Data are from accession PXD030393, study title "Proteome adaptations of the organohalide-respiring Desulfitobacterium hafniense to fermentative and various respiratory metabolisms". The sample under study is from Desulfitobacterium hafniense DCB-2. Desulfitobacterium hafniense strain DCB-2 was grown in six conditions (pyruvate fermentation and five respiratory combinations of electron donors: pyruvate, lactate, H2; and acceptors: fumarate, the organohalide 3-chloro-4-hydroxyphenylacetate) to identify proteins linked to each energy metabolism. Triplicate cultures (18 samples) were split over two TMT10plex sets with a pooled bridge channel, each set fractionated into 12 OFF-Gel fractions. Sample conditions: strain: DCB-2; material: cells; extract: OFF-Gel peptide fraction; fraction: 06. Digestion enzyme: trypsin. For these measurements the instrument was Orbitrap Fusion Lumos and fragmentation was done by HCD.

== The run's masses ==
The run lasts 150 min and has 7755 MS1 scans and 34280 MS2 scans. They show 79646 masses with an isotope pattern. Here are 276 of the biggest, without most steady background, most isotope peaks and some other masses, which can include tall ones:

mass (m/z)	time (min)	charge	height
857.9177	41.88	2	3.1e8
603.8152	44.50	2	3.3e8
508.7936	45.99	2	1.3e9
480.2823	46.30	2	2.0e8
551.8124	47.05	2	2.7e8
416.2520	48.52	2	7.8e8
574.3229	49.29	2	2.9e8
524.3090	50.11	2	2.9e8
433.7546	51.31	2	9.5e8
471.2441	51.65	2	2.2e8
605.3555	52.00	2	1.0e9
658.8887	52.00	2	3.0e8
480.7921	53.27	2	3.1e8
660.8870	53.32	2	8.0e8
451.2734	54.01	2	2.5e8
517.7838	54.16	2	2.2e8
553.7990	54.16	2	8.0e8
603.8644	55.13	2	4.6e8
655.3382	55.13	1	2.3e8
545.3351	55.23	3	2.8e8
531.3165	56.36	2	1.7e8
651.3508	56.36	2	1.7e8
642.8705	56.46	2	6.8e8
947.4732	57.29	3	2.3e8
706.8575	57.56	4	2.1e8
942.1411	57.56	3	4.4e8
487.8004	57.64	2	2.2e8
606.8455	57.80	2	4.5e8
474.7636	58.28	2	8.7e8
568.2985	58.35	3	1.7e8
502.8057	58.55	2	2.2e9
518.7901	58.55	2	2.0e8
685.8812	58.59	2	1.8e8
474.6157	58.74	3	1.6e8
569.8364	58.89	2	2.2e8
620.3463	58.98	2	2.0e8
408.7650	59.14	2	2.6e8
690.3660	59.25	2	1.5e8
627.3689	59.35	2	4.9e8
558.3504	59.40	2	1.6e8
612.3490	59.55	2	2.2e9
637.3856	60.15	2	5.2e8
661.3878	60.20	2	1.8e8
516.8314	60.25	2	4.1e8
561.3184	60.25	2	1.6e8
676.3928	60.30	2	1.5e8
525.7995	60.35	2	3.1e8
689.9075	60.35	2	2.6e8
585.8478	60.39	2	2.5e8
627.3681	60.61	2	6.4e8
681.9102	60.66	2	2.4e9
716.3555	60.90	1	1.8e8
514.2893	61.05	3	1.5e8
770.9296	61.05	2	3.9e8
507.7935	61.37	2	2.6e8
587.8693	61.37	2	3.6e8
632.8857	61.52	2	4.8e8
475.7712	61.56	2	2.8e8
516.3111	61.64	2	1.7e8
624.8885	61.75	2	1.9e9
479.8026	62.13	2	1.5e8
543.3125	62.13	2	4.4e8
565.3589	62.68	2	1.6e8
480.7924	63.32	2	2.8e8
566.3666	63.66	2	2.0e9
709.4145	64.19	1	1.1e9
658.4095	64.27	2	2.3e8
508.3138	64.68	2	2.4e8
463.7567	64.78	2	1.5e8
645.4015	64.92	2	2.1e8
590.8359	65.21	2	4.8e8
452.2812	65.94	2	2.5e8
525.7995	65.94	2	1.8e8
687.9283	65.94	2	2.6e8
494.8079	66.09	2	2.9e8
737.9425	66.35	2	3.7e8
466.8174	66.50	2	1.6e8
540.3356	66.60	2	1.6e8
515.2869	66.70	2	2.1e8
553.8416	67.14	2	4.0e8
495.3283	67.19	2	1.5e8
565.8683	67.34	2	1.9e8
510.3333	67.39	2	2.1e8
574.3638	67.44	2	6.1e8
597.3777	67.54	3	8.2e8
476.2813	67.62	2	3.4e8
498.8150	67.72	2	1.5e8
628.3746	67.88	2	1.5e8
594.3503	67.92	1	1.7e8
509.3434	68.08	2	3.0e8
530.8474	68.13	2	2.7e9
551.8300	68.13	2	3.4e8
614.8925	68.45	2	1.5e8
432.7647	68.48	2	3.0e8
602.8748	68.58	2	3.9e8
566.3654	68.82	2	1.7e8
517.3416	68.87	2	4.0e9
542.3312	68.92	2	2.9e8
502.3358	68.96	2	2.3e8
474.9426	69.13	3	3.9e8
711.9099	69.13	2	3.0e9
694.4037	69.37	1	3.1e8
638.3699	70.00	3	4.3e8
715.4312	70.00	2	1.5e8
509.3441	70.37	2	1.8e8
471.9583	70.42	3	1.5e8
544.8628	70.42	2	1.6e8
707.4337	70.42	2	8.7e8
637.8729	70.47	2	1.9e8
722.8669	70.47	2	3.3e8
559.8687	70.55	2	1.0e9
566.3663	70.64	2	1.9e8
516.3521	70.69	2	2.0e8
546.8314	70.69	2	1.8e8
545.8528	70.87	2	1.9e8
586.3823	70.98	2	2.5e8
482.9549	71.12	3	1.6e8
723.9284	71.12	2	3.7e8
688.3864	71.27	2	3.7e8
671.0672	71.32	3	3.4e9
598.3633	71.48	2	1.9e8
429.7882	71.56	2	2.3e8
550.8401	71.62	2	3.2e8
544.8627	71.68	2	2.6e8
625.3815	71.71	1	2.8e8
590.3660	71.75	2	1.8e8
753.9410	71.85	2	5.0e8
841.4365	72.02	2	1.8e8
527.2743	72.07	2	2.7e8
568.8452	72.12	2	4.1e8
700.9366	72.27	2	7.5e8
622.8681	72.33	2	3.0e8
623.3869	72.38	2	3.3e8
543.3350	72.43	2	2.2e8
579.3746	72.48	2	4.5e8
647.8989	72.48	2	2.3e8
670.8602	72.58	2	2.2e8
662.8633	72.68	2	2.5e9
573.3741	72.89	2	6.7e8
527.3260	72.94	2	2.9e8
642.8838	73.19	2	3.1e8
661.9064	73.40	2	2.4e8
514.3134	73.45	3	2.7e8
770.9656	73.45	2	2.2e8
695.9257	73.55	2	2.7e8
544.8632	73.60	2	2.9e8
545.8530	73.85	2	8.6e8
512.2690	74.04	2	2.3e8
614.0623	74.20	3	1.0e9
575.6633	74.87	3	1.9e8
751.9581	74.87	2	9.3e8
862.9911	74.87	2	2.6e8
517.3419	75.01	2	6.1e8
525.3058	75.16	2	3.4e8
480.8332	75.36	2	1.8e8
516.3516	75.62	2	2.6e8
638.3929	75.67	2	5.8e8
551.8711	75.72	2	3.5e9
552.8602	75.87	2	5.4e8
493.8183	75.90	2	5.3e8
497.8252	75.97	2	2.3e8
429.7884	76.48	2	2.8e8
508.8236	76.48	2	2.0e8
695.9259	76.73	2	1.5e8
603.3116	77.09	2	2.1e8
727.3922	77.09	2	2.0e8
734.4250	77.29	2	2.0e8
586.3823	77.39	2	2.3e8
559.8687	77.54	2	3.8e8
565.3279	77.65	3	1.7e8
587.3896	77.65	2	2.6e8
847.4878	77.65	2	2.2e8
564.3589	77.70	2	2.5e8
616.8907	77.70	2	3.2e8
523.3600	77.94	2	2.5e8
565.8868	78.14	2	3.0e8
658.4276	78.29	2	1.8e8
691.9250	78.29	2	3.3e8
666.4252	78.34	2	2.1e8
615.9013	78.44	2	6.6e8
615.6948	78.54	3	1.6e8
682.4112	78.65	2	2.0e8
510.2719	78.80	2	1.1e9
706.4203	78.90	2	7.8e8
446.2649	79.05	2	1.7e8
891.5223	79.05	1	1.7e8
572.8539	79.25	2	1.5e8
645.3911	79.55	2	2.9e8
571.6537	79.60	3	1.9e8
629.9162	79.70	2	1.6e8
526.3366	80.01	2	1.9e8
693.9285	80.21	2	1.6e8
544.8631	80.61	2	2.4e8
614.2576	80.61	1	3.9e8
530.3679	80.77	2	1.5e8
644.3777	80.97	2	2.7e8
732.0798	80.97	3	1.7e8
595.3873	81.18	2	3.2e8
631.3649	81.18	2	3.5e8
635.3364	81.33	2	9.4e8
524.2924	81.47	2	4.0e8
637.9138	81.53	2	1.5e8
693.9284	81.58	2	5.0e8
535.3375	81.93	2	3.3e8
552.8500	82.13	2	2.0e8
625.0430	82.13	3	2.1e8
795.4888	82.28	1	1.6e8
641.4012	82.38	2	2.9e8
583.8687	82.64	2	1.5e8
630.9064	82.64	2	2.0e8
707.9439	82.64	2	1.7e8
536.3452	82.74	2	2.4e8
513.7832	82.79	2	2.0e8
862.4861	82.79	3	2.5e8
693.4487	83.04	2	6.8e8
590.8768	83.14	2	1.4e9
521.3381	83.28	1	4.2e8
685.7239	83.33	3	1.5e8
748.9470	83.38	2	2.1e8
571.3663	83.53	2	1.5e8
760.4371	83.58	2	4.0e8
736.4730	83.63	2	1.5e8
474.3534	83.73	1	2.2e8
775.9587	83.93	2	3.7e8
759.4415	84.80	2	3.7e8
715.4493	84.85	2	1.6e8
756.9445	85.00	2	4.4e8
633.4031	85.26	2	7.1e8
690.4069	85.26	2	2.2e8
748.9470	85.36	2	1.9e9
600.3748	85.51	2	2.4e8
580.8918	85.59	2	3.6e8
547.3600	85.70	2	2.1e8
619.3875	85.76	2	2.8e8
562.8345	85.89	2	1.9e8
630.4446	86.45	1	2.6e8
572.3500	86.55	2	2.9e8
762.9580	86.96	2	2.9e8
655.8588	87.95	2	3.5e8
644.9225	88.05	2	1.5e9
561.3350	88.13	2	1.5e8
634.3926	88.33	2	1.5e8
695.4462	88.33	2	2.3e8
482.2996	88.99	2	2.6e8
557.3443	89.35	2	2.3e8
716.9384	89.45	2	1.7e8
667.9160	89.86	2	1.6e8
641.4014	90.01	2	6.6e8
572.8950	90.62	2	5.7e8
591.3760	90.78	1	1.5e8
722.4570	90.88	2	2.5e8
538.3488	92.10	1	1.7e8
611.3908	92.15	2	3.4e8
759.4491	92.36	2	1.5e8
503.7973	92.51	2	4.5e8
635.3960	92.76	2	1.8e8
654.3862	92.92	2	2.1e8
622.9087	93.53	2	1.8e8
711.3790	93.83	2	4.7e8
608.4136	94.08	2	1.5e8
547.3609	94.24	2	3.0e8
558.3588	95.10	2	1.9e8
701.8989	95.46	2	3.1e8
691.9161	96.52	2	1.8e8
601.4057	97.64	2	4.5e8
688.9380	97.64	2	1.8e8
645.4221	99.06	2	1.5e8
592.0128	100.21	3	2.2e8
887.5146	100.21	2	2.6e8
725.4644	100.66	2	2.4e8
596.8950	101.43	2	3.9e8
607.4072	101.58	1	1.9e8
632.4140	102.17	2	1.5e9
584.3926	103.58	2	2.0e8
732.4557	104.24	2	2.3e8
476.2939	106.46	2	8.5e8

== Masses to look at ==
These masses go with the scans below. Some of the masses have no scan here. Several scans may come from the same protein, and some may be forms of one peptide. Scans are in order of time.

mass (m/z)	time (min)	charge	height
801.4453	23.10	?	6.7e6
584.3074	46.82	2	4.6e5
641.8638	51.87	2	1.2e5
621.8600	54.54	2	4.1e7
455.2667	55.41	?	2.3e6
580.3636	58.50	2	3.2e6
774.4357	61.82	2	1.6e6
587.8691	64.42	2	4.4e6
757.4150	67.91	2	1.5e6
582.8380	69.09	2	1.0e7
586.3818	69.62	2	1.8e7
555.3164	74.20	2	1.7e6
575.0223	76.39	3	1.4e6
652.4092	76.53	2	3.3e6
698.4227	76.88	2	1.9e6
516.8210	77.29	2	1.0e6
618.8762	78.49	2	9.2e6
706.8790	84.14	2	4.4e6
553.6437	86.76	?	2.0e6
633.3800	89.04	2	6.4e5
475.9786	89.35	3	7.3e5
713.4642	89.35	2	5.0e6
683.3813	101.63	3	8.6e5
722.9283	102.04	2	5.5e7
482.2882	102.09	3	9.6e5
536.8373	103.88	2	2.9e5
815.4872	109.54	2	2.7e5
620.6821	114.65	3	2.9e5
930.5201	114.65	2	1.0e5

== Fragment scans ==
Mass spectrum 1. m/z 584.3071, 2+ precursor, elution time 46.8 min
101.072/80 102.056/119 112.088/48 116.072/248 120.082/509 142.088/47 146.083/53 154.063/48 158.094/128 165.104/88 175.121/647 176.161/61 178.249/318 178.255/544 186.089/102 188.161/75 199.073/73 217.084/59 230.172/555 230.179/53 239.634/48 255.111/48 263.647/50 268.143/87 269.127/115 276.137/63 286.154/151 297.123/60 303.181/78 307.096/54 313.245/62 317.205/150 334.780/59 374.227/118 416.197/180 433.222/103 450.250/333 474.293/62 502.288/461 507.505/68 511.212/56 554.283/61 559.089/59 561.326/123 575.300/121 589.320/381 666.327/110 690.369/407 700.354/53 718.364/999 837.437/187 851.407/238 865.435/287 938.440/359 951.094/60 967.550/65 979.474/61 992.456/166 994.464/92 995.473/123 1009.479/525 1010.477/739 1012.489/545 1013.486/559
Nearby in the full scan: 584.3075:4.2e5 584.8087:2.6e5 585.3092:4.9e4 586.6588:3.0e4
ID: [TMT6plex]-SGQSEFQR [99%]
Peak labels: 718.36: b5 | 175.12: y1 | 230.17: cleaved tag | 120.08: immonium F | 502.29: b3 | 690.37: a5 | 589.32: b4 | 450.25: y3 | 865.44: b6 | 851.41: y7 | 837.44: a6 | 286.15: y2-NH3 | 317.21: b1 | 158.09: y1-NH3 | 561.33: a4 | 575.30: prec-H2O^2 | 102.06: immonium E | 374.23: b2 | 666.33: y5 | 433.22: y3-NH3 | 101.07: immonium Q | 303.18: y2 | 474.29: a3 | 700.35: b5-H2O | 112.09: immonium R-NH3

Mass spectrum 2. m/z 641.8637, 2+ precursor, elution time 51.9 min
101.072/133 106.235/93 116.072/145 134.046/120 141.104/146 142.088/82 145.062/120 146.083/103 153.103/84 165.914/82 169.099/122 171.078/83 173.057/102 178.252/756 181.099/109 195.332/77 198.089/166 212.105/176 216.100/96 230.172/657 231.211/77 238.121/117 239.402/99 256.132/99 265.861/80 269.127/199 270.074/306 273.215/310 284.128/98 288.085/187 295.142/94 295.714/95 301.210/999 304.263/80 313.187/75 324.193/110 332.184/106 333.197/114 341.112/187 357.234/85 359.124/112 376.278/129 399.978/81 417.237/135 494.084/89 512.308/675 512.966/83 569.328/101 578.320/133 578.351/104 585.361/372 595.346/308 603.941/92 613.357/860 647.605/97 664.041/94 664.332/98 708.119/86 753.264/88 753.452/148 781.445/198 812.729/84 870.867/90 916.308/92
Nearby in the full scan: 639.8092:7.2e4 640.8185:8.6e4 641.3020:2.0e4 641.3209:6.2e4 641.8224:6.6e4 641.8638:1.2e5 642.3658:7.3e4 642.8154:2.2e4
ID: unassigned

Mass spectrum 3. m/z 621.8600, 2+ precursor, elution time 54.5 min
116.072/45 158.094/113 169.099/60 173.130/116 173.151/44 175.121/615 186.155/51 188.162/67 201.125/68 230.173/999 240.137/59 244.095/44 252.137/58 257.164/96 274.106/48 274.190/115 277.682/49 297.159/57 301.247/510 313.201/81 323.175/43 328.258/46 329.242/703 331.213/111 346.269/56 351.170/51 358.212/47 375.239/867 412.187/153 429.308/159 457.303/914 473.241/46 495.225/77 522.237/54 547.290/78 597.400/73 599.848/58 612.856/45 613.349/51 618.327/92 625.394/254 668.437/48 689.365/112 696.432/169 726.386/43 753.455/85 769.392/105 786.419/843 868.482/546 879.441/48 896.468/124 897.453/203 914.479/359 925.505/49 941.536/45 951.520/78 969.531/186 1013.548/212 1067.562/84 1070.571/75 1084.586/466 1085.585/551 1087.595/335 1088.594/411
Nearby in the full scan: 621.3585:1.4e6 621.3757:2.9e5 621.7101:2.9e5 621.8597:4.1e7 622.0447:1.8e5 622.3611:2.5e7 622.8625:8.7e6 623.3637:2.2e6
ID: [TMT6plex]-VQPAAGDTVR [99%]
Peak labels: 230.17: cleaved tag | 457.30: b2 | 375.24: y3 | 786.42: y8 | 329.24: b1 | 175.12: y1 | 868.48: b7 | 301.25: a1 | 914.48: y9 | 625.39: b4 | 897.45: y9-NH3 | 969.53: b8 | 696.43: b5 | 429.31: a2 | 412.19: internal PAAGD | 896.47: y9-H2O | 173.13: internal TV-CO | 274.19: y2 | 158.09: y1-NH3 | 689.37: y7 | 769.39: y8-NH3 | 257.16: y2-NH3 | 618.33: y6 | 753.46: b6 | 951.52: b8-H2O | 547.29: y5 | 597.40: a4 | 201.13: internal TV | 169.10: internal PA | 240.14: internal PAA | 297.16: internal QPA | 613.35: prec-NH3^2 | 668.44: a5 | 274.11: internal GDT | 358.21: y3-NH3 | 473.24: y4-NH3 | 612.86: prec-H2O^2 | 941.54: a8 | 244.10: internal AGD

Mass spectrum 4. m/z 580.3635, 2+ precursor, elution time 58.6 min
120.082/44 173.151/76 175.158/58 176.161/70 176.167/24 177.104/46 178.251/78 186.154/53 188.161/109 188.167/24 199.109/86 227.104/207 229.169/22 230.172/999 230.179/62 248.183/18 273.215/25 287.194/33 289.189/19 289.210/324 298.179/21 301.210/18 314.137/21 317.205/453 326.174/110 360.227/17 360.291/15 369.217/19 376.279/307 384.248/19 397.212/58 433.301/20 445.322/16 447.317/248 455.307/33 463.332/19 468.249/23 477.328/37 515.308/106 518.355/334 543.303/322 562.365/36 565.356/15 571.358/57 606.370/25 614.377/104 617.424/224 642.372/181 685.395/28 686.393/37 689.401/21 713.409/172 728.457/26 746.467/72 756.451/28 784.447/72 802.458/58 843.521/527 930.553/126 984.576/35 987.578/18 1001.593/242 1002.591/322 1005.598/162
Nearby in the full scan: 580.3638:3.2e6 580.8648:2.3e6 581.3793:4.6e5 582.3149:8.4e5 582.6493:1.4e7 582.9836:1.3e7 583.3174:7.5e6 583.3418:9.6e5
ID: [TMT6plex]-SPEVAAK[TMT6plex] [99%]
Peak labels: 230.17: cleaved tag | 843.52: y6 | 317.21: b1 | 518.36: y3 | 289.21: a1 | 543.30: b3 | 376.28: y1 | 447.32: y2 | 617.42: y4 | 227.10: internal PE | 642.37: b4 | 713.41: b5 | 326.17: internal PEV | 515.31: a3 | 614.38: a4 | 199.11: internal PE-CO | 746.47: y5 | 784.45: b6 | 397.21: internal PEVA | 571.36: prec-H2O^2 | 756.45: a6 | 728.46: y5-H2O | 468.25: internal PEVAA

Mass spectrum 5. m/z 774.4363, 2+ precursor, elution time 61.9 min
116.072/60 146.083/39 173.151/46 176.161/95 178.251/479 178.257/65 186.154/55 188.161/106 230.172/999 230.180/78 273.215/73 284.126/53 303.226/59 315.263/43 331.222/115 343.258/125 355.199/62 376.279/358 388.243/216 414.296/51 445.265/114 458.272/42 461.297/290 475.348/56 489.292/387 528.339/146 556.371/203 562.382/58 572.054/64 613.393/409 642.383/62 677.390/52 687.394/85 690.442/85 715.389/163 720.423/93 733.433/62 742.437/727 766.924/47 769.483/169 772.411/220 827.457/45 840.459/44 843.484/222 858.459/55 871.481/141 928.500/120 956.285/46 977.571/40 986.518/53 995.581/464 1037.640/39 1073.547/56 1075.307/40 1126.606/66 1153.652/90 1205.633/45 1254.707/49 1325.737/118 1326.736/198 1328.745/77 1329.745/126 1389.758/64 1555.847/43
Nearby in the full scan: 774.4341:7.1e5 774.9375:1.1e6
ID: [TMT6plex]-TGTPEGVGPM[Oxidation]K[TMT6plex] [85%]; or [TMT6plex]-TGTPEGVGP[Oxidation]MK[TMT6plex] [10%]
The peaks do not settle the modification site.
Peak labels (top candidate): 230.17: cleaved tag | 742.44: prec-CH4SO^2 | 995.58: y8-CH4SO | 613.39: y4-CH4SO | 489.29: b3 | 376.28: y1 | 461.30: a3 | 843.48: a7 | 772.41: b6 | 388.24: b2 | 556.37: y3-CH4SO | 769.48: y6-CH4SO | 715.39: b5 | 871.48: b7 | 928.50: b8 | 331.22: b1 | 1153.65: y10-CH4SO | 687.39: a5 | 303.23: a1 | 284.13: internal PEG | 677.39: y4

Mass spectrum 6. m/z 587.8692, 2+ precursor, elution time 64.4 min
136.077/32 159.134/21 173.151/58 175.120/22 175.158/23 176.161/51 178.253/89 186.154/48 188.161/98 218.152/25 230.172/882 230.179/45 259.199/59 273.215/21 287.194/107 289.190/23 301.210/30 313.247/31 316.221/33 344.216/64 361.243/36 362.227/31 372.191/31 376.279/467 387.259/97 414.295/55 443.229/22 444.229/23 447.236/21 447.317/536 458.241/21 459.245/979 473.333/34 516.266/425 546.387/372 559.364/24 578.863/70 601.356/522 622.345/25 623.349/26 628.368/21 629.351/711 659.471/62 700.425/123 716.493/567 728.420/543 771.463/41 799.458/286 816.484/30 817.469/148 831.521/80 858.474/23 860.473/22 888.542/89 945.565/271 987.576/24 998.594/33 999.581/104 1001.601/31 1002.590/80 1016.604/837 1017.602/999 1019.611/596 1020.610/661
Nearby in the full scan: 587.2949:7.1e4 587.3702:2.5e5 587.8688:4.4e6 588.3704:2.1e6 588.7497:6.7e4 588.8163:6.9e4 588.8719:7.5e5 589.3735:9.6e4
ID: [TMT6plex]-GGDGIVAK[TMT6plex] [99%]
Peak labels: 459.25: b3 | 230.17: cleaved tag | 629.35: b5 | 716.49: y5 | 728.42: b6 | 447.32: y2 | 601.36: a5 | 376.28: y1 | 516.27: b4 | 546.39: y3 | 799.46: b7 | 700.43: a6 | 287.19: b1 | 888.54: y7 | 831.52: y6 | 578.86: prec-H2O^2 | 344.22: b2 | 659.47: y4 | 259.20: a1 | 771.46: a7 | 316.22: a2

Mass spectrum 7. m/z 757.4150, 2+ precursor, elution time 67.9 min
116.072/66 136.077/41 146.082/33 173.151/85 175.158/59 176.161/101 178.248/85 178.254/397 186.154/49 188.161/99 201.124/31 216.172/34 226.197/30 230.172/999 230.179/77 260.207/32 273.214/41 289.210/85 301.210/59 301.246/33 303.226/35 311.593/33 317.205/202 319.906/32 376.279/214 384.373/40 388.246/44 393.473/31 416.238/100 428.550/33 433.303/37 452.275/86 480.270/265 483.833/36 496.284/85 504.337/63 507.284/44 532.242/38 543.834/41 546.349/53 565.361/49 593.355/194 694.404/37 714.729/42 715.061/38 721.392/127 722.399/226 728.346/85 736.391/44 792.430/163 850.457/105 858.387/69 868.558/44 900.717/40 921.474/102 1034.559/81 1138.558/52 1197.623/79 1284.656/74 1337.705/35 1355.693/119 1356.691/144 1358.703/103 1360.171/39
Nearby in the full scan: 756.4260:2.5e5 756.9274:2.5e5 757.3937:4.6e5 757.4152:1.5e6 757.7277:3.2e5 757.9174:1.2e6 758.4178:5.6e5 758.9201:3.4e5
ID: [TMT6plex]-SYLEAGC[Carbamidomethyl]QK[TMT6plex] [99%]
Peak labels: 230.17: cleaved tag | 480.27: b2 | 722.40: b4 | 376.28: y1 | 317.21: b1 | 593.36: b3 | 792.43: y5 | 721.39: y4 | 850.46: b6 | 921.47: y6 | 452.28: a2 | 289.21: a1 | 1034.56: y7 | 1197.62: y8 | 504.34: y2 | 1138.56: b8 | 565.36: a3 | 136.08: immonium Y | 694.40: a4

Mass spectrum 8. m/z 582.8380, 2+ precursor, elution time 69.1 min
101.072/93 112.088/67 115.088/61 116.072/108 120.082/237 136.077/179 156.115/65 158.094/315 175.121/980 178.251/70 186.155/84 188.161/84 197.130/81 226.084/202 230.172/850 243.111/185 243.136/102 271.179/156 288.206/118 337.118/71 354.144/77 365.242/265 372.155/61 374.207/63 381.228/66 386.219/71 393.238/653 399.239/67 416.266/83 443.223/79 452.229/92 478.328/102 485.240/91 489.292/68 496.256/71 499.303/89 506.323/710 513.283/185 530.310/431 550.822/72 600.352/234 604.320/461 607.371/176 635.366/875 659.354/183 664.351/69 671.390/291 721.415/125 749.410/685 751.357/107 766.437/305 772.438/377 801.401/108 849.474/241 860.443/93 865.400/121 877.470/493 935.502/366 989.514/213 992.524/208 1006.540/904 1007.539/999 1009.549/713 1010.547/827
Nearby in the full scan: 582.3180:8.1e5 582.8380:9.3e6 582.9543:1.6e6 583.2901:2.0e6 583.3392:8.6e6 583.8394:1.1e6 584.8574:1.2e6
ID: [TMT6plex]-YLENQLR [99%]
Peak labels: 175.12: y1 | 635.37: b3 | 230.17: cleaved tag | 506.32: b2 | 749.41: b4 | 393.24: b1 | 877.47: b5 | 530.31: y4 | 772.44: y6 | 158.09: y1-NH3 | 365.24: a1 | 849.47: a5 | 513.28: y4-NH3 | 243.11: internal NQ | 659.35: y5 | 136.08: immonium Y | 607.37: a3 | 271.18: y2-NH3 | 721.42: a4 | 288.21: y2 | 478.33: a2 | 243.14: internal LE | 860.44: b5-NH3 | 101.07: immonium Q | 485.24: internal LENQ | 416.27: y3 | 354.14: internal ENQ-H2O | 112.09: immonium R-NH3 | 399.24: y3-NH3 | 372.16: internal ENQ
Further peaks fit a co-eluting peptide: [TMT6plex]-TGTDM[Oxidation]NFATLQM[Oxidation]R, 3+, precursor 582.96. Ions: 489.29: b3 | 604.32: b4 | 664.35: y5 | 751.36: b5 | 865.40: b6

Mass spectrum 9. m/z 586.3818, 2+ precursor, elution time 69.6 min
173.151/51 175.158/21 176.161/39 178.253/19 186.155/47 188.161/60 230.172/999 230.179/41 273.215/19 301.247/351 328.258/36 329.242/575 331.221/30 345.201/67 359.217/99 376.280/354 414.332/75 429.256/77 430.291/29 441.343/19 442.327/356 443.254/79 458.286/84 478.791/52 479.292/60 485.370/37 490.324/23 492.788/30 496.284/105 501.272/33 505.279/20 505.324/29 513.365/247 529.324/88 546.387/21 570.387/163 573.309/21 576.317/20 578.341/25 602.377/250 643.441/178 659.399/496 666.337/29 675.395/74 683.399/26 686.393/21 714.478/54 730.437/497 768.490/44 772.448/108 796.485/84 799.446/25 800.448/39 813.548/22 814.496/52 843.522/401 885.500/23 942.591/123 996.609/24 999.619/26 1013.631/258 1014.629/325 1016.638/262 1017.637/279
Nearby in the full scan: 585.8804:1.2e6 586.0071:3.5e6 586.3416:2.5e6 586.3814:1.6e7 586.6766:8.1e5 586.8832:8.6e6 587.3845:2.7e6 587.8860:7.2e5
ID: [TMT6plex]-VIAGPEK[TMT6plex] [98%]
Peak labels: 230.17: cleaved tag | 329.24: b1 | 730.44: y5 | 659.40: y4 | 843.52: y6 | 442.33: b2 | 376.28: y1 | 301.25: a1 | 602.38: y3 | 513.37: b3 | 570.39: b4 | 796.49: b6 | 414.33: a2 | 768.49: a6 | 485.37: a3 | 505.32: y2

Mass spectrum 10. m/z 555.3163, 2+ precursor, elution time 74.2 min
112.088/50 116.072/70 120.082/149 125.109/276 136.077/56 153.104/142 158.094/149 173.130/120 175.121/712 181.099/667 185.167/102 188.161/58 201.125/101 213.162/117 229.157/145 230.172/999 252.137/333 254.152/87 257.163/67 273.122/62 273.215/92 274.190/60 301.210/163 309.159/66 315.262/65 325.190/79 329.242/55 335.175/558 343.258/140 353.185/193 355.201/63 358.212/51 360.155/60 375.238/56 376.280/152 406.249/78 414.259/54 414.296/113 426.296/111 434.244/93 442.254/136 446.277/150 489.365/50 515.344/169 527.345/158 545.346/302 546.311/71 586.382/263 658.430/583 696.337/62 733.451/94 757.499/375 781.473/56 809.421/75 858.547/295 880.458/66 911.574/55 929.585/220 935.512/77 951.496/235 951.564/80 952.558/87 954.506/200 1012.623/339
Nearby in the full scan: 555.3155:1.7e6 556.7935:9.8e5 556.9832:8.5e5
ID: [TMT6plex]-ALTAFSDR [99%]
Peak labels: 230.17: cleaved tag | 175.12: y1 | 586.38: b4 | 515.34: b3 | 301.21: b1 | 158.09: y1-NH3 | 120.08: immonium F | 414.30: b2 | 733.45: b5 | 273.22: a1 | 935.51: b7 | 809.42: y7 | 546.31: prec-H2O^2 | 696.34: y6 | 273.12: y2-NH3 | 360.16: y3-NH3 | 112.09: immonium R-NH3

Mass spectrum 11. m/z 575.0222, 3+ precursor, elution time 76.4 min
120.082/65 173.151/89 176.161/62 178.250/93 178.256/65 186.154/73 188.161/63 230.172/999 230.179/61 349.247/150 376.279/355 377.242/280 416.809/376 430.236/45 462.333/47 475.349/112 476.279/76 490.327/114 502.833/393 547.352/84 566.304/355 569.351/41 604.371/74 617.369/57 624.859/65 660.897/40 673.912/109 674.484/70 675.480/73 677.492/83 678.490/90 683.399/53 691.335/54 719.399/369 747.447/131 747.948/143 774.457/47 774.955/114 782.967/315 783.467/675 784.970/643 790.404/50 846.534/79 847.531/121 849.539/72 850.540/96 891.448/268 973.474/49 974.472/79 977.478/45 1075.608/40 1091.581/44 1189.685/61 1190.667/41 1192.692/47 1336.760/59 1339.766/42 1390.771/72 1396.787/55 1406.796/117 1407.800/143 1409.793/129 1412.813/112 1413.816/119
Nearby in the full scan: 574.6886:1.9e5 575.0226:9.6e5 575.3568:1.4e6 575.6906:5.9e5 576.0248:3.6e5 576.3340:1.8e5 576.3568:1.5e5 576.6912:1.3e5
ID: [TMT6plex]-FLNDGDK[TMT6plex]VK[TMT6plex] [99%]
Peak labels: 230.17: cleaved tag | 502.83: y5^2 | 416.81: y3^2 | 719.40: b4 | 376.28: y1 | 377.24: b1 | 891.45: b6 | 349.25: a1 | 490.33: b2 | 475.35: y2 | 673.91: y8^2 | 604.37: b3 | 120.08: immonium F | 624.86: b7^2 | 617.37: y7^2 | 462.33: a2 | 569.35: prec-NH3^3

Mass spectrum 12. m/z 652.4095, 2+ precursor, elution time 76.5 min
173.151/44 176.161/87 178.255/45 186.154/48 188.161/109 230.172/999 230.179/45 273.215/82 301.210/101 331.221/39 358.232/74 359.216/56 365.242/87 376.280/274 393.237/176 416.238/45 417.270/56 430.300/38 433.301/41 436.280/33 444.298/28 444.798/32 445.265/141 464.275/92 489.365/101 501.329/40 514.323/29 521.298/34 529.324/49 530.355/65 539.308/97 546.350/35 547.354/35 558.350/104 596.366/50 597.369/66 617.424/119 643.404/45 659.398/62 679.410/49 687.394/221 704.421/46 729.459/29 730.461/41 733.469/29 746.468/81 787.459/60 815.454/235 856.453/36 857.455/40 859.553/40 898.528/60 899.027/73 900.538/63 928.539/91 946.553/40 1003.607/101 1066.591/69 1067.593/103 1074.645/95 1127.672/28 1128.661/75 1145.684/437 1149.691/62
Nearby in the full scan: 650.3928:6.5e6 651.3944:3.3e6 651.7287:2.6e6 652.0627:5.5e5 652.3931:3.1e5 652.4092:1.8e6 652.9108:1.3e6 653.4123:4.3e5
ID: [TMT6plex]-AGSLEQLK[TMT6plex] [99%]
Peak labels: 230.17: cleaved tag | 376.28: y1 | 815.45: b6 | 687.39: b5 | 445.27: b3 | 617.42: y3 | 558.35: b4 | 1003.61: y7 | 301.21: b1 | 489.37: y2 | 928.54: b7 | 273.22: a1 | 746.47: y4 | 358.23: b2 | 530.36: a4 | 900.54: a7 | 659.40: a5 | 787.46: a6 | 417.27: a3 | 643.40: prec-H2O^2 | 859.55: y5

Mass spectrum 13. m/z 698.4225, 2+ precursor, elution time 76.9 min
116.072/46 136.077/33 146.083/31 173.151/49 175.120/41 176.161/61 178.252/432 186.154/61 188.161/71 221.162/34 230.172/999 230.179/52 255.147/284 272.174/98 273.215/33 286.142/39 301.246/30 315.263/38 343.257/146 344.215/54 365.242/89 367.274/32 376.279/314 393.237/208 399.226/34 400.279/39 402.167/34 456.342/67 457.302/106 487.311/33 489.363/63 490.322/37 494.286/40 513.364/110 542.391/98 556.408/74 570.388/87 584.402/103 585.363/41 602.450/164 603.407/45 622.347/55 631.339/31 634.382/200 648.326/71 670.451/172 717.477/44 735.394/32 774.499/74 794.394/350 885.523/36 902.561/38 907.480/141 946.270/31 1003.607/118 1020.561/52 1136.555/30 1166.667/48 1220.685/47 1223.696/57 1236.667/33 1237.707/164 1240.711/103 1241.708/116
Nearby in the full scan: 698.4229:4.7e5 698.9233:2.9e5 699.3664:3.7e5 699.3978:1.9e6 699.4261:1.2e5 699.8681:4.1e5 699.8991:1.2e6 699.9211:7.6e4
ID: [TMT6plex]-YTQGDLIK[TMT6plex] [99%]
Peak labels: 230.17: cleaved tag | 794.39: b5 | 376.28: y1 | 393.24: b1 | 602.45: y3 | 907.48: b6 | 1003.61: y7 | 365.24: a1 | 774.50: y5 | 489.36: y2 | 622.35: b3 | 1020.56: b7 | 717.48: y4 | 494.29: b2 | 286.14: internal GDL | 902.56: y6 | 402.17: internal TQGD | 399.23: internal GDLI | 136.08: immonium Y

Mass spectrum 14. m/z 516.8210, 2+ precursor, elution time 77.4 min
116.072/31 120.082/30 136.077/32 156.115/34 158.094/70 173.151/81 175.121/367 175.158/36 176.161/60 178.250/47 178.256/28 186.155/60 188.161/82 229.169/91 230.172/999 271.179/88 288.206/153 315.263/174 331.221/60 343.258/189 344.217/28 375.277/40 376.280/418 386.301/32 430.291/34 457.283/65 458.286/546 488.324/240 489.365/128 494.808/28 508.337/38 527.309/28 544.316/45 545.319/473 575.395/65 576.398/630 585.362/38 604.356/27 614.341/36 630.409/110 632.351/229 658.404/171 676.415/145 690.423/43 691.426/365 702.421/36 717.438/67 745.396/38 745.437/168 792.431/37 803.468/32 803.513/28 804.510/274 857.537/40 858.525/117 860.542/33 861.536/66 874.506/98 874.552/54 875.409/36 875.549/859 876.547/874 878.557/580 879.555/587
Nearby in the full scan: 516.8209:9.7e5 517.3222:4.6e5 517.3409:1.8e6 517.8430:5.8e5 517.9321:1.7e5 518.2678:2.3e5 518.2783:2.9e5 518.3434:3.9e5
ID: [TMT6plex]-TVDSLLR [99%]
Peak labels: 230.17: cleaved tag | 545.32: b3 | 175.12: y1 | 488.32: y4 | 632.35: b4 | 745.44: b5 | 288.21: y2 | 858.53: b6 | 271.18: y2-NH3 | 158.09: y1-NH3 | 717.44: a5 | 331.22: b1 | 614.34: b4-H2O | 702.42: y6 | 430.29: b2 | 527.31: b3-H2O | 604.36: a4

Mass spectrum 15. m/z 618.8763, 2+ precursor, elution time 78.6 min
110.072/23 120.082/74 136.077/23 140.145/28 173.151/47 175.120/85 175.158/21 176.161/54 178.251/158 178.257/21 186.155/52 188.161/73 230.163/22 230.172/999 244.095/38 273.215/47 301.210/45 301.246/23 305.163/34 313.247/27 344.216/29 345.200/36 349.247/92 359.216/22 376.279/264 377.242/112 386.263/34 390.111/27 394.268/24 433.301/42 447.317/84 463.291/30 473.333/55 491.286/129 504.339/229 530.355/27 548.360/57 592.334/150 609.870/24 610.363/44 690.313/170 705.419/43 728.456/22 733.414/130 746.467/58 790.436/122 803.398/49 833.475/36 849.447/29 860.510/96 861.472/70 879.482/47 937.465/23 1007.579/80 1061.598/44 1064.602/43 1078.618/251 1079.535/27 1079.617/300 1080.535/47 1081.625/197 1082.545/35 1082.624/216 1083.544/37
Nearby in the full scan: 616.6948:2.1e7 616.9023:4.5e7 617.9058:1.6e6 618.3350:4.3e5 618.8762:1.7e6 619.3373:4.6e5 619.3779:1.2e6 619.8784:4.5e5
ID: [TMT6plex]-FNELGAK[TMT6plex] [65%]
Peak labels: 230.17: cleaved tag | 376.28: y1 | 504.34: y3 | 592.33: a3 | 733.41: b4 | 491.29: b2 | 790.44: b5 | 377.24: b1 | 860.51: y6 | 349.25: a1 | 447.32: y2 | 120.08: immonium F | 861.47: b6 | 746.47: y5 | 610.36: prec-NH3^2 | 705.42: a4 | 833.48: a6 | 463.29: a2 | 609.87: prec-H2O^2 | 728.46: y5-H2O

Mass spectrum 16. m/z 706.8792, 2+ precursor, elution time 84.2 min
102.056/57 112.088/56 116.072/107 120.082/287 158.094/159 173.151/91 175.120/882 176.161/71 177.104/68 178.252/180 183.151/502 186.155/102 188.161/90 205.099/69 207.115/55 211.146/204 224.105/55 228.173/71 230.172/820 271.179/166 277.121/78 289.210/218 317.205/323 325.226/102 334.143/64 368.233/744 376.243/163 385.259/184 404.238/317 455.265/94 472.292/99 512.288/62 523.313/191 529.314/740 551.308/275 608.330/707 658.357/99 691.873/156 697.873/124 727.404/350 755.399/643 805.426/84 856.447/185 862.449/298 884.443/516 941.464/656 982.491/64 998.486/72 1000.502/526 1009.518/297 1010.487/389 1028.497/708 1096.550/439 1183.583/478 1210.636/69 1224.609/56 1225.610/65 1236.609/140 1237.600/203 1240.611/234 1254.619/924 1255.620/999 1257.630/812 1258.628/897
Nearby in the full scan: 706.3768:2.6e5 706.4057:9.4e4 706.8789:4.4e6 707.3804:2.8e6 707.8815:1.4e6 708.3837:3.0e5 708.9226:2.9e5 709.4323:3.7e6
ID: [TMT6plex]-SSFGFEGSPIR [99%]
Peak labels: 175.12: y1 | 230.17: cleaved tag | 368.23: y3-NH3 | 529.31: y5 | 1028.50: b8 | 608.33: b4 | 941.46: b7 | 755.40: b5 | 1000.50: a8 | 884.44: b6 | 183.15: internal PI-CO | 1096.55: y10 | 1010.49: b8-H2O | 727.40: a5 | 317.21: b1 | 404.24: b2 | 862.45: y8 | 1009.52: y9 | 120.08: immonium F | 551.31: b3 | 289.21: a1 | 211.15: internal PI | 523.31: a3 | 856.45: a6 | 385.26: y3 | 271.18: y2-NH3 | 376.24: a2 | 158.09: y1-NH3 | 697.87: prec-H2O^2 | 472.29: y4 | 658.36: y6 | 455.27: y4-NH3 | 805.43: y7 | 277.12: internal FE | 205.10: internal FG | 177.10: internal FG-CO | 334.14: internal GFE | 512.29: y5-NH3 | 102.06: immonium E | 112.09: immonium R-NH3

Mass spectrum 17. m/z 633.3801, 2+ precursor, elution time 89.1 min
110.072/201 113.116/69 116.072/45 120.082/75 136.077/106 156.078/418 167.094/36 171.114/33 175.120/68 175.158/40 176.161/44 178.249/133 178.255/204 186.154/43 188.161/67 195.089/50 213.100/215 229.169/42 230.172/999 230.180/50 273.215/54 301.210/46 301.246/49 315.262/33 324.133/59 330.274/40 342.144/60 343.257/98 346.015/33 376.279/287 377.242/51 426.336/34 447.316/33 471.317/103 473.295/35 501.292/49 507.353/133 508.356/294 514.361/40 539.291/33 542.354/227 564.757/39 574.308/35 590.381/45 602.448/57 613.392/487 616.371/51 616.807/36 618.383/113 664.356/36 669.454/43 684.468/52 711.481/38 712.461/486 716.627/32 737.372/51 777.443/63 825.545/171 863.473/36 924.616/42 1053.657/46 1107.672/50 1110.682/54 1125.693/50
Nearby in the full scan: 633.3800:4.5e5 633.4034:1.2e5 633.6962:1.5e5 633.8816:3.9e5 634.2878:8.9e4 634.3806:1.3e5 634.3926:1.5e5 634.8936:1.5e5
ID: unknown

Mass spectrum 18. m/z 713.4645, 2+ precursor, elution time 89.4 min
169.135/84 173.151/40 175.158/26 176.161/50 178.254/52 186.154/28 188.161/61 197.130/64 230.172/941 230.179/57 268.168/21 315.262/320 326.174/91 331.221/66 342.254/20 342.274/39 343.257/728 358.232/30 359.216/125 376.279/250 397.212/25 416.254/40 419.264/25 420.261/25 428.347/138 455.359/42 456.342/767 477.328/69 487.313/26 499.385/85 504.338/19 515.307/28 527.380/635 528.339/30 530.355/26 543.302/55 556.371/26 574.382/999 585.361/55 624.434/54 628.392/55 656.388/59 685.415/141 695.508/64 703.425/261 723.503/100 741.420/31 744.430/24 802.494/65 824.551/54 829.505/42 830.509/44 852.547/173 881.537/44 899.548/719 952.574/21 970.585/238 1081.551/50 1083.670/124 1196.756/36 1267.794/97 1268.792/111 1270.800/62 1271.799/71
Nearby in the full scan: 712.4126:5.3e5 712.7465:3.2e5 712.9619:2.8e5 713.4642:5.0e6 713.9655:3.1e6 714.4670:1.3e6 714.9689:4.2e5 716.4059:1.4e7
ID: [TMT6plex]-LLAPVEPTK[TMT6plex] [99%]
Peak labels: 574.38: y3 | 230.17: cleaved tag | 456.34: b2 | 343.26: b1 | 899.55: y6 | 527.38: b3 | 315.26: a1 | 703.43: y4 | 376.28: y1 | 970.59: y7 | 852.55: b6 | 685.42: y4-H2O | 428.35: a2 | 1083.67: y8 | 723.50: b5 | 326.17: internal PVE | 499.39: a3 | 169.14: internal PV-CO | 477.33: y2 | 802.49: y5 | 197.13: internal PV | 695.51: a5 | 624.43: b4 | 824.55: a6 | 881.54: y6-H2O | 556.37: y3-H2O | 397.21: internal APVE | 952.57: y7-H2O | 268.17: internal APV

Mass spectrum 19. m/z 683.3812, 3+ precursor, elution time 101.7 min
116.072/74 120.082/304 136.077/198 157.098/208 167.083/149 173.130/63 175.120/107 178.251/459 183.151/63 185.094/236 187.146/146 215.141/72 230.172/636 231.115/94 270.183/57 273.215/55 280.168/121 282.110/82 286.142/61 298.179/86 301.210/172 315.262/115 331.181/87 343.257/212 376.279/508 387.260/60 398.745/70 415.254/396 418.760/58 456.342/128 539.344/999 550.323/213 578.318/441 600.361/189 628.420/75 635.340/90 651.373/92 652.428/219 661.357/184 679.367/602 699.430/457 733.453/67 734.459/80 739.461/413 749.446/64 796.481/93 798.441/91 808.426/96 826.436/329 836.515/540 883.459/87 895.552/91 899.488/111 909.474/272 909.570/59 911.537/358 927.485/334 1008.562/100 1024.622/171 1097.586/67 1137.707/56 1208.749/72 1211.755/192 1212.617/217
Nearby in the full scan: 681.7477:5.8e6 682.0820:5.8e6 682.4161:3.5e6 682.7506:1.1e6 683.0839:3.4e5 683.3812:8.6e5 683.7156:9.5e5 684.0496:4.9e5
ID: [TMT6plex]-ANYTFTLGDPSIYK[TMT6plex] [99%]
Peak labels: 539.34: y2 | 230.17: cleaved tag | 679.37: b4 | 836.52: y5 | 376.28: y1 | 578.32: b3 | 739.46: y4 | 415.25: b2 | 927.49: b6 | 826.44: b5 | 120.08: immonium F | 909.47: b6-H2O | 185.09: internal PS | 652.43: y3 | 1212.62: b9 | 550.32: a3 | 157.10: internal PS-CO | 136.08: immonium Y | 661.36: b4-H2O | 301.21: b1 | 167.08: internal PS-H2O | 187.15: internal TL-CO | 280.17: internal PSI-H2O | 899.49: a6 | 1008.56: y7 | 808.43: b5-H2O | 651.37: a4 | 798.44: a5 | 298.18: internal PSI | 215.14: internal TL | 1097.59: b8 | 286.14: internal LGD | 387.26: a2 | 418.76: y5^2 | 273.22: a1

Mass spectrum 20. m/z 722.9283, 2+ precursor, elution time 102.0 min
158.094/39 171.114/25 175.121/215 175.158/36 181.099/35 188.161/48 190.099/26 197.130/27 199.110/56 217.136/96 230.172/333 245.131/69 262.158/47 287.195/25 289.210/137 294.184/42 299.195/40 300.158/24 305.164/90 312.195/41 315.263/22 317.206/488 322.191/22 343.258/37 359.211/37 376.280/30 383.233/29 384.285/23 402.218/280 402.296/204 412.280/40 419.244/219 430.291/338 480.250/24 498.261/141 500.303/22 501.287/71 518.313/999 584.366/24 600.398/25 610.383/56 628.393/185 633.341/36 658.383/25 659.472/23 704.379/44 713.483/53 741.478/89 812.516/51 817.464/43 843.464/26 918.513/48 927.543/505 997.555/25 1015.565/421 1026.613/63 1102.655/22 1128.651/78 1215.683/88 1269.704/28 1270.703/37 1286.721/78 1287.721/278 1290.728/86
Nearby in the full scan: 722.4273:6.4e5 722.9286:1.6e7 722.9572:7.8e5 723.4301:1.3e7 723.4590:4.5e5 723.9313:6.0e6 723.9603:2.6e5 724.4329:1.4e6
ID: [TMT6plex]-SLPTIADVPFR [99%]
Peak labels: 518.31: y4 | 927.54: b7 | 317.21: b1 | 1015.57: y9 | 430.29: b2 | 230.17: cleaved tag | 402.22: y3-NH3 | 419.24: y3 | 175.12: y1 | 402.30: a2 | 628.39: b4 | 498.26: internal PTIAD | 289.21: a1 | 217.14: internal PF-CO | 305.16: y2-NH3 | 741.48: b5 | 1128.65: y10 | 501.29: y4-NH3 | 245.13: internal PF | 1026.61: b8 | 610.38: b4-H2O | 199.11: internal PT | 713.48: a5 | 812.52: b6 | 918.51: y8 | 704.38: y6 | 817.46: y7 | 294.18: internal LPT-H2O | 312.20: internal LPT | 412.28: b2-H2O | 158.09: y1-NH3 | 633.34: y5 | 181.10: internal PT-H2O | 383.23: internal PTIA | 197.13: internal VP | 997.56: y9-H2O | 600.40: a4 | 171.11: internal PT-CO | 300.16: internal IAD | 500.30: y4-H2O | 322.19: y2

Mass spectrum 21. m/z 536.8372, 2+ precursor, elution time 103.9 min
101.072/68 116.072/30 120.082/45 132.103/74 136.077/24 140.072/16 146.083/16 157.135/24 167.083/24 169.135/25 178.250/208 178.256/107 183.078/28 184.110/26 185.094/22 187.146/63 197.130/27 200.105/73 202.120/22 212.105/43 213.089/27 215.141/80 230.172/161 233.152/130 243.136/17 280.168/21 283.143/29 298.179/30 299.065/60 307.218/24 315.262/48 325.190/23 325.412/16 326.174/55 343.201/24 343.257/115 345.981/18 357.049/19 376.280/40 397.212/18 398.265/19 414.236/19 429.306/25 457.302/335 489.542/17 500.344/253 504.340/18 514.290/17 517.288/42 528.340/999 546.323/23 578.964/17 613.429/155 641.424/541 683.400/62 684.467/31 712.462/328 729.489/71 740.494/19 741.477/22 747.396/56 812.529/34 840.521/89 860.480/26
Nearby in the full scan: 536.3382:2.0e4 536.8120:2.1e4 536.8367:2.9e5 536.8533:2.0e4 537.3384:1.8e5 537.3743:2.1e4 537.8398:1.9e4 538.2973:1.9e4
ID: [TMT6plex]-LNAIAQTL [99%]
Peak labels: 528.34: b3 | 641.42: b4 | 457.30: b2 | 712.46: b5 | 500.34: a3 | 230.17: cleaved tag | 613.43: a4 | 233.15: y2 | 343.26: b1 | 840.52: b6 | 215.14: y2-H2O | 132.10: y1 | 200.11: internal AQ | 101.07: immonium Q | 315.26: a1 | 812.53: a6 | 684.47: a5 | 429.31: a2 | 343.20: y3-H2O | 414.24: y4-H2O

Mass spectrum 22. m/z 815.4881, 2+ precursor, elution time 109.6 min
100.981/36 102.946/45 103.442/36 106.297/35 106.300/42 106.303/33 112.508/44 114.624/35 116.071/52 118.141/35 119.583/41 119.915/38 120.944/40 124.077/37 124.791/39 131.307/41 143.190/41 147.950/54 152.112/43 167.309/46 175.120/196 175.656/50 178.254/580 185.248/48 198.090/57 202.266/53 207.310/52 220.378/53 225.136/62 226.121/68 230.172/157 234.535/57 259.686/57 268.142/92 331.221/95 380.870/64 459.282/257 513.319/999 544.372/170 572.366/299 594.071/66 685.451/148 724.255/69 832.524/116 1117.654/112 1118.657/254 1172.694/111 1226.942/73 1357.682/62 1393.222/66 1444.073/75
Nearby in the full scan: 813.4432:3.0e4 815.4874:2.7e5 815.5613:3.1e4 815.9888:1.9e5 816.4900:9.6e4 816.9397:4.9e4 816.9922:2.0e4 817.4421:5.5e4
ID: [TMT6plex]-TQLIFLGDPLQR [99%]
Peak labels: 513.32: y4 | 572.37: b3 | 459.28: b2 | 175.12: y1 | 544.37: a3 | 230.17: cleaved tag | 685.45: b4 | 832.52: b5 | 1117.65: b8 | 331.22: b1

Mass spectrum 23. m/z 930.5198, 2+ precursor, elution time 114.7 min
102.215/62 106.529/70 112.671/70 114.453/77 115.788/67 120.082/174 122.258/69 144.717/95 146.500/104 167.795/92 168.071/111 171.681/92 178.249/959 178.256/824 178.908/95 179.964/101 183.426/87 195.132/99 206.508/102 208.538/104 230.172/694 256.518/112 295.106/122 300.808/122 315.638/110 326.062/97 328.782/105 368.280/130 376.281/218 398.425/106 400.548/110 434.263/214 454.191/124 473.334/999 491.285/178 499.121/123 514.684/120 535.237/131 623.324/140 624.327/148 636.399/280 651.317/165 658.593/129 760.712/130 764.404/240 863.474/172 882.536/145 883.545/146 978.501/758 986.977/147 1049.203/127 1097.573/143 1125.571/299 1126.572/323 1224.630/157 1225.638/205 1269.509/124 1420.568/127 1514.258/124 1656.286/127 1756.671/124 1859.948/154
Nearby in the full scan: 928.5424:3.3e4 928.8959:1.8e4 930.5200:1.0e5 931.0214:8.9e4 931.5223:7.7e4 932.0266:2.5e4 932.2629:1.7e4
ID: [TMT6plex]-FGGC[Carbamidomethyl]LVDFVYPK[TMT6plex] [99%]
Peak labels: 473.33: y2 | 978.50: b7 | 230.17: cleaved tag | 1126.57: b8 isotope | 1125.57: b8 | 636.40: y3 | 764.40: b5 | 376.28: y1 | 434.26: b2 | 1225.64: b9 isotope | 491.29: b3 | 120.08: immonium F | 863.47: b6 | 651.32: b4 | 1224.63: b9 | 883.55: y5 isotope | 882.54: y5 | 1097.57: a8 | 623.32: a4

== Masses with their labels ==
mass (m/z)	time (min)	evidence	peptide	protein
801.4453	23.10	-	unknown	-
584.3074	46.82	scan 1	[TMT6plex]-SGQSEFQR	speE
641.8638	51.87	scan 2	unknown	-
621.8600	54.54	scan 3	[TMT6plex]-VQPAAGDTVR	Dhaf_3127
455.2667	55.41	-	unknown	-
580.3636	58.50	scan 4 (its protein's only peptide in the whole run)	[TMT6plex]-SPEVAAK[TMT6plex]	Altronate dehydratase (B8G2E3) (rests on one peptide)
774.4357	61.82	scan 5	[TMT6plex]-TGTPEGVGPM[Oxidation]K[TMT6plex] (site uncertain)	5-carboxymethyl-2-hydroxymuconate Delta-isomerase (B8G018)
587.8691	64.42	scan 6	[TMT6plex]-GGDGIVAK[TMT6plex]	DSY1109
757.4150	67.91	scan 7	[TMT6plex]-SYLEAGC[Carbamidomethyl]QK[TMT6plex]	5-carboxymethyl-2-hydroxymuconate Delta-isomerase (B8G018)
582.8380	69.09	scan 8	[TMT6plex]-YLENQLR	der
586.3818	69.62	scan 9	[TMT6plex]-VIAGPEK[TMT6plex]	ftsH
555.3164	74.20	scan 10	[TMT6plex]-ALTAFSDR	DNA 3'-5' helicase (B8FV60)
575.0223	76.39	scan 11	[TMT6plex]-FLNDGDK[TMT6plex]VK[TMT6plex]	infC
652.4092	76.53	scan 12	[TMT6plex]-AGSLEQLK[TMT6plex]	Trigger factor domain protein (B8FW02)
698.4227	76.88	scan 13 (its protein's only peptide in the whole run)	[TMT6plex]-YTQGDLIK[TMT6plex]	DNA topoisomerase (B8G1K2) (rests on one peptide)
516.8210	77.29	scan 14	[TMT6plex]-TVDSLLR	DNA 3'-5' helicase (B8FV60)
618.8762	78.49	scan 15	[TMT6plex]-FNELGAK[TMT6plex] (uncertain)	ftsH, if the peptide is right
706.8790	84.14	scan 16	[TMT6plex]-SSFGFEGSPIR	der
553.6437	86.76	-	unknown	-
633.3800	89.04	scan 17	unknown	-
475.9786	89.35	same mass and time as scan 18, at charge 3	[TMT6plex]-LLAPVEPTK[TMT6plex]	5-carboxymethyl-2-hydroxymuconate Delta-isomerase (B8G018)
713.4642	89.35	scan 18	[TMT6plex]-LLAPVEPTK[TMT6plex]	5-carboxymethyl-2-hydroxymuconate Delta-isomerase (B8G018)
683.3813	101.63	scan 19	[TMT6plex]-ANYTFTLGDPSIYK[TMT6plex]	Trigger factor domain protein (B8FW02)
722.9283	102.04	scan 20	[TMT6plex]-SLPTIADVPFR	4Fe-4S ferredoxin-type domain-containing protein (B8G045)
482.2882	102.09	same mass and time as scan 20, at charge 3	[TMT6plex]-SLPTIADVPFR	4Fe-4S ferredoxin-type domain-containing protein (B8G045)
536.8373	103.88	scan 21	[TMT6plex]-LNAIAQTL	ftsH
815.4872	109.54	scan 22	[TMT6plex]-TQLIFLGDPLQR	DNA 3'-5' helicase (B8FV60)
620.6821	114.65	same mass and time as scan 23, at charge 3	[TMT6plex]-FGGC[Carbamidomethyl]LVDFVYPK[TMT6plex]	4Fe-4S ferredoxin-type domain-containing protein (B8G045)
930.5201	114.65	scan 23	[TMT6plex]-FGGC[Carbamidomethyl]LVDFVYPK[TMT6plex]	4Fe-4S ferredoxin-type domain-containing protein (B8G045)

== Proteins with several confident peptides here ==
- Scans 5, 7 and 18: 3 peptides of 5-carboxymethyl-2-hydroxymuconate Delta-isomerase (Dhaf_3056, B8G018). These scans cover residues 28-36, 48-56 and 221-231 of its 251 residues.
- Scans 8 and 16: 2 peptides of GTPase Der (der, B8G2P9). These scans cover residues 413-430 of its 441 residues.
- Scans 9 and 21: 2 peptides of ATP-dependent zinc metalloprotease FtsH (ftsH, B8FZD0). These scans cover residues 397-403 and 574-581 of its 657 residues. Scan 15 may belong here too.
- Scans 10, 14 and 22: 3 peptides of DNA 3'-5' helicase (Dhaf_0641, B8FV60). These scans cover residues 251-262, 419-426 and 438-444 of its 602 residues.
- Scans 12 and 19: 2 peptides of Trigger factor domain protein (Dhaf_0724, B8FW02). These scans cover residues 73-86 and 149-156 of its 319 residues.
- Scans 20 and 23: 2 peptides of 4Fe-4S ferredoxin-type domain-containing protein (Dhaf_3083, B8G045). These scans cover residues 447-457 and 477-488 of its 717 residues.